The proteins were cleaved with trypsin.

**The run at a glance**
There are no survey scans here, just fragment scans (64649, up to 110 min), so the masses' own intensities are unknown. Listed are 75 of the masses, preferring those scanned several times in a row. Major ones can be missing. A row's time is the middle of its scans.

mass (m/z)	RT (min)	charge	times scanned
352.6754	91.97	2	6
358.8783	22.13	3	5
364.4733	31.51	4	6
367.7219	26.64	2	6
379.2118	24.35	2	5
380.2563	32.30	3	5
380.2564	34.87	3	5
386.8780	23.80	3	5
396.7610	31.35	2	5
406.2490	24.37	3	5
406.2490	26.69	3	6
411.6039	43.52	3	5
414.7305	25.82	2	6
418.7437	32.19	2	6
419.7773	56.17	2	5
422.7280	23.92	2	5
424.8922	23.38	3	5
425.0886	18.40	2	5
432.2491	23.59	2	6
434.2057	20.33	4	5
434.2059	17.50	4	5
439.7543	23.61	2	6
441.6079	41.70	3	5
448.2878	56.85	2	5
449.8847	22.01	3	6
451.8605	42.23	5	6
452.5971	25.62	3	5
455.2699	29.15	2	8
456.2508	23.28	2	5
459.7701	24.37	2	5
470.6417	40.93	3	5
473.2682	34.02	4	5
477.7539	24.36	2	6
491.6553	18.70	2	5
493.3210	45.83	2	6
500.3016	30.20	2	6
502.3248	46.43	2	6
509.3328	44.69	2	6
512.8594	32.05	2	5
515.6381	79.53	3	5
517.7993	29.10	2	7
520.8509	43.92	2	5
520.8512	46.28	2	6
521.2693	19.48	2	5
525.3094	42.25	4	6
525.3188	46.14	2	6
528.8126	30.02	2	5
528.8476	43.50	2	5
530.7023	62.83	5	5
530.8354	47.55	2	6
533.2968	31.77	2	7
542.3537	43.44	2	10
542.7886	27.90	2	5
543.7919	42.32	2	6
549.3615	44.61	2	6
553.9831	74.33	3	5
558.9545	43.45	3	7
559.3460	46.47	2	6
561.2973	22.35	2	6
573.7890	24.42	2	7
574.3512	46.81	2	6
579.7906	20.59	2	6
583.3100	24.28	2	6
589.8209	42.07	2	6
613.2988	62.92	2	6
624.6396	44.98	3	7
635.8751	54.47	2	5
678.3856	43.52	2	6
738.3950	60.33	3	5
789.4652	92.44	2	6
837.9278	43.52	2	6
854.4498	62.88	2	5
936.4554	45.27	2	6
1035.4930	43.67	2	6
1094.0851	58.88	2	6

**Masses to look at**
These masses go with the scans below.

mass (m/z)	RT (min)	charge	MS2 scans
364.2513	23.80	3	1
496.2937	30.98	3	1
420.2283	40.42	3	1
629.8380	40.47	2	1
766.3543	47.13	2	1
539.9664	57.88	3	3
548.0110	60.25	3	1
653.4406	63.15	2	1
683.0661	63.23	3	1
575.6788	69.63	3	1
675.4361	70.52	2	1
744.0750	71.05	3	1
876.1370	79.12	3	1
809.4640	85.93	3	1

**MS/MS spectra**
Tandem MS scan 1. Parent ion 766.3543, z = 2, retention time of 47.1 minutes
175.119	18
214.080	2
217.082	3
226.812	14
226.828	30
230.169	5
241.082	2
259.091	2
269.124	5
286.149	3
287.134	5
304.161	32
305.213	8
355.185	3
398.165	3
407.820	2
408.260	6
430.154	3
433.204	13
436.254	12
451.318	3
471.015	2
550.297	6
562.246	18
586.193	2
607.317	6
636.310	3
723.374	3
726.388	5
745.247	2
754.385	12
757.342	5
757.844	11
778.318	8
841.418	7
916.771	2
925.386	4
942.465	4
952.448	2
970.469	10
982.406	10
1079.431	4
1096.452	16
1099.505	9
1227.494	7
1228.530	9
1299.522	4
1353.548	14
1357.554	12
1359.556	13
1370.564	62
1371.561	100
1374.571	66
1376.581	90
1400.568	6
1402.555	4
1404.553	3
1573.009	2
Match: (tmtpro)-MNGFSEEEER
Probability: 0.99
Marked peaks:
175.119 y_1
286.149 y_2-H2O
287.134 y_2-NH3
304.161 y_2
305.213 cleaved tag
408.260 a_1
433.204 y_3
436.254 b_1
550.297 b_2
562.246 y_4
607.317 b_3
726.388 a_4
754.385 b_4
757.342 precursor-H2O++
757.844 precursor-NH3++
778.318 y_6
841.418 b_5
925.386 y_7
942.465 a_6
952.448 b_6-H2O
970.469 b_6
982.406 y_8
1079.431 y_9-NH3
1096.452 y_9
1099.505 b_7

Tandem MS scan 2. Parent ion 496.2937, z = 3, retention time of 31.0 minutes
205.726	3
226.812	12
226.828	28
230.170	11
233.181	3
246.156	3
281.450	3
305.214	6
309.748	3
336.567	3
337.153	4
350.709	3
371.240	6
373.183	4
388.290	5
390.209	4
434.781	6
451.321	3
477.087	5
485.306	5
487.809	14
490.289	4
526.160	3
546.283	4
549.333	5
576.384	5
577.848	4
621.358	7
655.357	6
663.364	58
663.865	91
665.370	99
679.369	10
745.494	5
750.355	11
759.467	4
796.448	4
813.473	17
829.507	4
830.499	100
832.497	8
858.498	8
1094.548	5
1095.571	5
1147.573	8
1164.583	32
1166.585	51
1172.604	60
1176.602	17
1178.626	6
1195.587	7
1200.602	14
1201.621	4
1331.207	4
Match: (tmtpro)-K(tmtpro)MTQGSAR
Probability: 0.90
Marked peaks:
246.156 y_2
305.214 cleaved tag
373.183 y_4-NH3
390.209 y_4
434.781 b_2++
485.306 b_3++
490.289 precursor-H2O+++
549.333 b_4++
577.848 b_5++
621.358 b_6++
750.355 y_7

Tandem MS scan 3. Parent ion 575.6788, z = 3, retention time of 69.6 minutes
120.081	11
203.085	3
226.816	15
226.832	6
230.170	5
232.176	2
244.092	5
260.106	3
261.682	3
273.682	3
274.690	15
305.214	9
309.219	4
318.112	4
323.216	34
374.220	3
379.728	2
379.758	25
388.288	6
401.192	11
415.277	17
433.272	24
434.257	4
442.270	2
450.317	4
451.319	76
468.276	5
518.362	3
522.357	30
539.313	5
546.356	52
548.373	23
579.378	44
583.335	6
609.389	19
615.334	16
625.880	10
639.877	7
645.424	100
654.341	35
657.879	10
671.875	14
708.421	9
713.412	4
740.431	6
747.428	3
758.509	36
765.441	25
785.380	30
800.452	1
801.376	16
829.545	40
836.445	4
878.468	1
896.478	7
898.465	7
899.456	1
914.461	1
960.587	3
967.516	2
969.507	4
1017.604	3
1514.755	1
Match: (tmtpro)-QIVIAMGEGAK(tmtpro)
Probability: 0.99
Marked peaks:
203.085 int AM
244.092 int GEG
260.106 int AMG
261.682 y_2++
305.214 cleaved tag
318.112 int MGE
374.220 y_5-H2O++
433.272 b_1
451.319 y_1
518.362 a_2
522.357 y_2
546.356 b_2
579.378 y_3
645.424 b_3
708.421 y_4
747.428 y_5-H2O
758.509 b_4
765.441 y_5
829.545 b_5
878.468 y_6-H2O
896.478 y_6
960.587 b_6
967.516 y_7
1017.604 b_7
Another precursor seems to contribute: (tmtpro)-YADMLAM(ox)SAK(tmtpro), charge 3, m/z 575.64; its peaks: b_2 539.313, y_3 609.389, b_3 654.341, b_4 785.380, b_5 898.465, b_6 969.507

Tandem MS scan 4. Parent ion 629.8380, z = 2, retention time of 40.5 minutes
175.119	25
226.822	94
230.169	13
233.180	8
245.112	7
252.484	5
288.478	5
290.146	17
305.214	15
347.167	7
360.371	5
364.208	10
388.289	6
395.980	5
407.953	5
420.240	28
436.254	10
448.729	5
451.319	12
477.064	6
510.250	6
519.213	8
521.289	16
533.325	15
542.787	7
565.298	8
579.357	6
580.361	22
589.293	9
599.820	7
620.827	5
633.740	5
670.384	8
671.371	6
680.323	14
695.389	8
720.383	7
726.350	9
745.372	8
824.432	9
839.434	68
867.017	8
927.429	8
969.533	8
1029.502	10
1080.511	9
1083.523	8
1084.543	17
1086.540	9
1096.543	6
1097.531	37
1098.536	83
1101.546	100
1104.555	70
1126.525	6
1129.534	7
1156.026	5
Match: (tmtpro)-DIHGLEDR
Probability: 0.99
Marked peaks:
175.119 y_1
290.146 y_2
305.214 cleaved tag
364.208 b_4++
420.240 b_1
533.325 b_2
542.787 b_7++
589.293 y_5
620.827 precursor-H2O++
670.384 b_3
726.350 y_6
839.434 y_7
969.533 b_6

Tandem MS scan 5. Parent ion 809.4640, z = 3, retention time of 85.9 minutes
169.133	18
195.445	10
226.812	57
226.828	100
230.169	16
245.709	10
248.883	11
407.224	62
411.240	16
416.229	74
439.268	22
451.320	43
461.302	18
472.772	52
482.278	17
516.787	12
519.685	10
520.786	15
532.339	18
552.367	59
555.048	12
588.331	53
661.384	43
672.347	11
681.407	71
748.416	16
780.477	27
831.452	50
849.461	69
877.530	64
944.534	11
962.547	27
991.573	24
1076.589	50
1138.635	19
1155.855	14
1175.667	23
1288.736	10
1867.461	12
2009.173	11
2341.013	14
Match: (tmtpro)-GVAESTINVIFNPVETK(tmtpro)
Probability: 0.99
Marked peaks:
439.268 y_5++
451.320 y_1
461.302 b_2
532.339 b_3
552.367 y_2
661.384 b_4
681.407 y_3
748.416 b_5
780.477 y_4
831.452 b_6-H2O
849.461 b_6
877.530 y_5
944.534 b_7-H2O
962.547 b_7
991.573 y_6
1076.589 b_8
1138.635 y_7
1175.667 b_9
1288.736 b_10

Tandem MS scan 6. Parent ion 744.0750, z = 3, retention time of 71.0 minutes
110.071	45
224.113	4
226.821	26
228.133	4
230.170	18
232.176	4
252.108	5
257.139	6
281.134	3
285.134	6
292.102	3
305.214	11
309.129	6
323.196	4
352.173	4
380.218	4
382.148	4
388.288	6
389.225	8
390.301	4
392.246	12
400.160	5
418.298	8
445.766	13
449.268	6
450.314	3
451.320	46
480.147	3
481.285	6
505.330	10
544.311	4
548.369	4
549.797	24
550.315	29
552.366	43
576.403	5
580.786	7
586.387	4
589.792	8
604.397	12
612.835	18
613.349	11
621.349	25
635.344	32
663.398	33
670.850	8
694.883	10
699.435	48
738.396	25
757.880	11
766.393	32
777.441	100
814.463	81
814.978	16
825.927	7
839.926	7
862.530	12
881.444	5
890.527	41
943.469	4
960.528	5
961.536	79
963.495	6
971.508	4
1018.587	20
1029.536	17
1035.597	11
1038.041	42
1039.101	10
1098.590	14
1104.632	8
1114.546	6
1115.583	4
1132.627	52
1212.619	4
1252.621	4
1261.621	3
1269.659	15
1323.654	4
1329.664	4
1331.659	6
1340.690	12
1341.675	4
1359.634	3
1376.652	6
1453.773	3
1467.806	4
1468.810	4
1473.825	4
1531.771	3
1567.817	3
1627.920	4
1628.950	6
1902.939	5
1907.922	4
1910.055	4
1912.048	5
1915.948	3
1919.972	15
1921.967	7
Match: (tmtpro)-SGTLNIAGNHFDFTK(tmtpro)
Probability: 0.99
Marked peaks:
110.071 imm. H
224.113 int NH-CO
228.133 int LN
252.108 int NH
257.139 int HF-CO
285.134 int HF
305.214 cleaved tag
309.129 int GNH
392.246 b_1
400.160 int HFD
449.268 b_2
451.320 y_1
549.797 y_6++
550.315 b_3
552.366 y_2
635.344 b_10++
663.398 b_4
670.850 y_9++
699.435 y_3
738.396 precursor-NH3+++
757.880 b_12-NH3++
766.393 b_12++
777.441 b_5
814.463 y_4
839.926 b_13++
862.530 a_6
881.444 b_14-H2O++
890.527 b_6
961.536 y_5
1018.587 b_8
1098.590 y_6
1104.632 a_9
1132.627 b_9
1252.621 y_8-NH3
1269.659 y_8
1323.654 y_9-NH3
1340.690 y_9
1453.773 y_10
1531.771 b_12
1567.817 y_11

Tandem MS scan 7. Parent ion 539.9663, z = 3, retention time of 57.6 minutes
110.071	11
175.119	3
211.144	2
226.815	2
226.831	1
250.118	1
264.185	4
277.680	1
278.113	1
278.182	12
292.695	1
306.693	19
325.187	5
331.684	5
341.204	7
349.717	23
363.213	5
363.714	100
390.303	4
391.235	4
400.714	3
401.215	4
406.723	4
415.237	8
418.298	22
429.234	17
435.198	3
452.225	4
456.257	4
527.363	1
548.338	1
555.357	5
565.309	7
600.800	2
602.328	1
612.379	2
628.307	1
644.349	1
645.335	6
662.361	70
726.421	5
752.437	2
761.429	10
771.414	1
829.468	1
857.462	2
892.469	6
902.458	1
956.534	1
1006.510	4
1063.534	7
Match: (tmtpro)-LHGNMVPLNYR
Probability: 0.99
Marked peaks:
110.071 imm. H
175.119 y_1
211.144 int PL
250.118 int NY-CO
278.113 int NY
278.182 b_2++
306.693 b_3++
325.187 int PLN
331.684 y_5++
363.714 b_4++
390.303 a_1
418.298 b_1
429.234 b_5++
435.198 y_3-NH3
452.225 y_3
527.363 a_2
555.357 b_2
565.309 y_4
600.800 y_10++
612.379 b_3
645.335 y_5-NH3
662.361 y_5
726.421 b_4
761.429 y_6
829.468 a_5
857.462 b_5
892.469 y_7
956.534 b_6
1006.510 y_8
1063.534 y_9

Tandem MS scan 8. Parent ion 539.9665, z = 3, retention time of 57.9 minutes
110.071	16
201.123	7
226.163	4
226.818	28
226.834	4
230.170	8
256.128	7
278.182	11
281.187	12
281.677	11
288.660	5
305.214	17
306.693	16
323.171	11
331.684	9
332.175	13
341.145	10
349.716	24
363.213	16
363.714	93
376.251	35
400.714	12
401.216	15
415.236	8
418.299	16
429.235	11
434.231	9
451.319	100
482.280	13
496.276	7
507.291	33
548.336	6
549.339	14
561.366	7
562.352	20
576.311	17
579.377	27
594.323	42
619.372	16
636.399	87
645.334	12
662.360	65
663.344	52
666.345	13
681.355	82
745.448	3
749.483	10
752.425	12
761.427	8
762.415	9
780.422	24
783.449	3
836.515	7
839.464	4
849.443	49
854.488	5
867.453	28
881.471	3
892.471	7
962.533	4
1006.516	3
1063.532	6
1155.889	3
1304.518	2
The same precursor as scan 7 and at about the same time. Shared peaks include scan 7's b_4++, b_5++, y_5, y_5++, y_6, y_7, y_8 and y_9.
Match: (tmtpro)-LHGNMVPLNYR
Probability: 0.99
Marked peaks:
110.071 imm. H
278.182 b_2++
305.214 cleaved tag
306.693 b_3++
323.171 y_5-NH3++
331.684 y_5++
363.714 b_4++
418.299 b_1
429.235 b_5++
645.334 y_5-NH3
662.360 y_5
761.427 y_6
892.471 y_7
1006.516 y_8
1063.532 y_9

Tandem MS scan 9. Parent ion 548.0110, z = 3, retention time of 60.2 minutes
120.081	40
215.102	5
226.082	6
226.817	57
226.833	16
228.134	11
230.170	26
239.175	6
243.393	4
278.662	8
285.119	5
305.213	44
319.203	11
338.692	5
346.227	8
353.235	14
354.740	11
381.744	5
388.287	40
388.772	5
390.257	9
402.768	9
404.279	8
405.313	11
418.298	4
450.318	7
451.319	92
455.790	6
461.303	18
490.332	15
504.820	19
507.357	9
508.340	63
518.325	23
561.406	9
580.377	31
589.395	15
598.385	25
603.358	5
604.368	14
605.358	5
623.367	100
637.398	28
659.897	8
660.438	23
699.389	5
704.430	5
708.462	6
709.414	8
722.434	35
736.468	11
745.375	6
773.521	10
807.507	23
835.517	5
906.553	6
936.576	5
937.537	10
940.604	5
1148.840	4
Match: FK(tmtpro)GVALVDGK(tmtpro)
Probability: 0.99
Marked peaks:
120.081 imm. F
215.102 int VD
228.134 int GVA
305.213 cleaved tag
319.203 b_3++
451.319 y_1
490.332 y_2-H2O
508.340 y_2
580.377 b_2
589.395 int K(tmtpro)GV
605.358 y_3-H2O
623.367 y_3
637.398 b_3
660.438 int K(tmtpro)GVA
704.430 y_4-H2O
722.434 y_4
736.468 b_4
807.507 b_5
835.517 y_5
906.553 y_6

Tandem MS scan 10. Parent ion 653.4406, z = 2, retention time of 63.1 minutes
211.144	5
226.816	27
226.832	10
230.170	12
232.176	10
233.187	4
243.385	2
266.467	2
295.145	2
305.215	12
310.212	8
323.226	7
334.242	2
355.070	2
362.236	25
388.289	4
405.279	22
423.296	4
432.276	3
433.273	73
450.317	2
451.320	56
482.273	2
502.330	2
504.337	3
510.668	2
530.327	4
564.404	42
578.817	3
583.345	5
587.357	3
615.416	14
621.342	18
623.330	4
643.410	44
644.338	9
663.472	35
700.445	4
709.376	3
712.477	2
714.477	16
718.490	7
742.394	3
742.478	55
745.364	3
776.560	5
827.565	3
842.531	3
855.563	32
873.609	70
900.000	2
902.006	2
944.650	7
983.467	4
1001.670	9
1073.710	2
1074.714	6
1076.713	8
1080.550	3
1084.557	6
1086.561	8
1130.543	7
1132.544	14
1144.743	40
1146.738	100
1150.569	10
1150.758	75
Match: (tmtpro)-GAPIVIK(tmtpro)
Probability: 0.99
Marked peaks:
211.144 int PI
305.215 cleaved tag
310.212 int PIV
334.242 a_1
362.236 b_1
405.279 a_2
423.296 int PIVI
433.273 b_2
451.320 y_1
502.330 a_3
530.327 b_3
564.404 y_2
615.416 a_4
643.410 b_4
663.472 y_3
742.478 b_5
776.560 y_4
827.565 a_6
855.563 b_6
873.609 y_5
944.650 y_6

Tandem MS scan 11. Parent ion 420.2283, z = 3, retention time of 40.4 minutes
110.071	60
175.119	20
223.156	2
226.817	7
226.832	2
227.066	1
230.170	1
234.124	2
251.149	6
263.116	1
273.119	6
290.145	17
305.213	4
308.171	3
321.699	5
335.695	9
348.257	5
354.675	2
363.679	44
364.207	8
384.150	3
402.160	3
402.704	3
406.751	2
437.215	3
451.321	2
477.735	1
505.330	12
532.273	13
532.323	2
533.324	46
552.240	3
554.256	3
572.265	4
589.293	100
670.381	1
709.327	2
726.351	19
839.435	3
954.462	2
Same neutral mass as scan 4, in a different charge state and at about the same time. The peaks in common include scan 4's b_2, b_3, b_4++, y_1, y_2, y_5, y_6 and y_7.
Match: (tmtpro)-DIHGLEDR
Probability: 0.99
Marked peaks:
110.071 imm. H
175.119 y_1
223.156 int IH-CO
251.149 int IH
273.119 y_2-NH3
290.145 y_2
305.213 cleaved tag
308.171 int IHG
335.695 b_3++
354.675 y_6-H2O++
363.679 y_6++
364.207 b_4++
402.160 y_3-NH3
437.215 int HGLE
505.330 a_2
532.273 y_4
533.324 b_2
572.265 y_5-NH3
589.293 y_5
670.381 b_3
709.327 y_6-NH3
726.351 y_6
839.435 y_7

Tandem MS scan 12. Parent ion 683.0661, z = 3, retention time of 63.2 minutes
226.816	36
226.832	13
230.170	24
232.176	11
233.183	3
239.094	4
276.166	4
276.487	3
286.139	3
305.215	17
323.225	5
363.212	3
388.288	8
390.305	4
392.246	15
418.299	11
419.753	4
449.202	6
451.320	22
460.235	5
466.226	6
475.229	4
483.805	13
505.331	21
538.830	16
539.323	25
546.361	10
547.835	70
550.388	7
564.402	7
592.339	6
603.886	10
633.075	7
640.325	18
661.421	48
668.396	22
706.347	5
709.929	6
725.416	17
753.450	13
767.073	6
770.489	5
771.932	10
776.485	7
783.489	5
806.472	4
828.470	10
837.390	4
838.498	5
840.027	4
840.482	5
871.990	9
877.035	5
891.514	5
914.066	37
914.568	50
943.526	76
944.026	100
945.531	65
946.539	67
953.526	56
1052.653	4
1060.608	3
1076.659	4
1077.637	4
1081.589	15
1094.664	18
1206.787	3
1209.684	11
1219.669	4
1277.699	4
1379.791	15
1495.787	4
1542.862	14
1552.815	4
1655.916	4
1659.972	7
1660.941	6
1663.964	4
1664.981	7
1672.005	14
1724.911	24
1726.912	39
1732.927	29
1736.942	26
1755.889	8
Match: (tmtpro)-SLYGLDQPVYK(tmtpro)R
Probability: 0.99
Marked peaks:
286.139 int GLD
305.215 cleaved tag
392.246 b_1
449.202 int YGLD
483.805 y_5++
505.331 b_2
539.323 y_6-NH3++
547.835 y_6++
668.396 b_3
725.416 b_4
753.450 y_3-NH3
770.489 y_3
771.932 y_10++
828.470 y_11++
838.498 b_5
953.526 b_6
1077.637 y_6-NH3
1081.589 b_7
1094.664 y_6
1209.684 y_7
1277.699 b_9
1379.791 y_9
1542.862 y_10

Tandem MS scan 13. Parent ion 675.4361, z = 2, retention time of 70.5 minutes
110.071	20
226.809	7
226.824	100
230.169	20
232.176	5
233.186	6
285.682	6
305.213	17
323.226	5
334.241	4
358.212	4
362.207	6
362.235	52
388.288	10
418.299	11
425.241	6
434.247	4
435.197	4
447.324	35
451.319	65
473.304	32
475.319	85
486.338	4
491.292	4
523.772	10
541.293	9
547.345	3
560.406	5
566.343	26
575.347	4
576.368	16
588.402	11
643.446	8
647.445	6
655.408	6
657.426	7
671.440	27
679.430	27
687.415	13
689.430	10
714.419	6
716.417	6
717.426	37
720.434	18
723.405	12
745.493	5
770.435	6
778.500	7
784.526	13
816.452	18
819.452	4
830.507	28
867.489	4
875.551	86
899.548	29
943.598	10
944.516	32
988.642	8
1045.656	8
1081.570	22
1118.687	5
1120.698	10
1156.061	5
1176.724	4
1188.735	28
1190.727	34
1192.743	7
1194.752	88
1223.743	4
Match: (tmtpro)-GLPVLDK(tmtpro)
Probability: 0.99
Marked peaks:
305.213 cleaved tag
334.241 a_1
362.235 b_1
425.241 int PVLD
447.324 a_2
451.319 y_1
475.319 b_2
566.343 y_2
643.446 a_4
671.440 b_4
679.430 y_3
778.500 y_4
784.526 b_5
875.551 y_5
899.548 b_6
988.642 y_6

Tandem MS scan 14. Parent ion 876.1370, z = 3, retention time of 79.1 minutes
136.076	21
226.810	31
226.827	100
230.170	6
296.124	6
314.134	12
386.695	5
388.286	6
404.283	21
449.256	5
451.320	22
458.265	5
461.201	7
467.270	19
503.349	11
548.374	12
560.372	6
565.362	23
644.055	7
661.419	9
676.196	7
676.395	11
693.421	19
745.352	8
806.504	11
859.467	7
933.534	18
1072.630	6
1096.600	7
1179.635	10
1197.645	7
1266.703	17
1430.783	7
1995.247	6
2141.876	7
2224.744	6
Match: (tmtpro)-VVGTTNGYTYPTDFLQNK(tmtpro)
Probability: 0.99
Marked peaks:
136.076 imm. Y
296.124 int PTD-H2O
314.134 int PTD
404.283 b_1
451.320 y_1
461.201 int PTDF
503.349 b_2
560.372 b_3
565.362 y_2
661.419 b_4
676.395 y_3-NH3
693.421 y_3
806.504 y_4
933.534 b_7
1096.600 b_8
1179.635 b_9-H2O
1197.645 b_9
1266.703 y_8

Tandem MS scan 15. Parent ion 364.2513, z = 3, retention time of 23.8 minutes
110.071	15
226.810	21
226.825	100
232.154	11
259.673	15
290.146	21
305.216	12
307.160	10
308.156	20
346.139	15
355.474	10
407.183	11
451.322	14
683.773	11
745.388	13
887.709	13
Match: unidentified

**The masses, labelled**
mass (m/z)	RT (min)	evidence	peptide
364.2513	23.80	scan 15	no label
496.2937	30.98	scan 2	(tmtpro)-K(tmtpro)MTQGSAR
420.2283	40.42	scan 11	(tmtpro)-DIHGLEDR
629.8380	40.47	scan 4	(tmtpro)-DIHGLEDR
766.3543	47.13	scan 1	(tmtpro)-MNGFSEEEER
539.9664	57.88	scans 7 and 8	(tmtpro)-LHGNMVPLNYR
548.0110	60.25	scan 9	FK(tmtpro)GVALVDGK(tmtpro)
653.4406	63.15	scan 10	(tmtpro)-GAPIVIK(tmtpro)
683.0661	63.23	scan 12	(tmtpro)-SLYGLDQPVYK(tmtpro)R
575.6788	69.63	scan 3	(tmtpro)-QIVIAMGEGAK(tmtpro)
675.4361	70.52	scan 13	(tmtpro)-GLPVLDK(tmtpro)
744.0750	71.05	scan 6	(tmtpro)-SGTLNIAGNHFDFTK(tmtpro)
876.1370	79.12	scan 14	(tmtpro)-VVGTTNGYTYPTDFLQNK(tmtpro)
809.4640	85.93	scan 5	(tmtpro)-GVAESTINVIFNPVETK(tmtpro)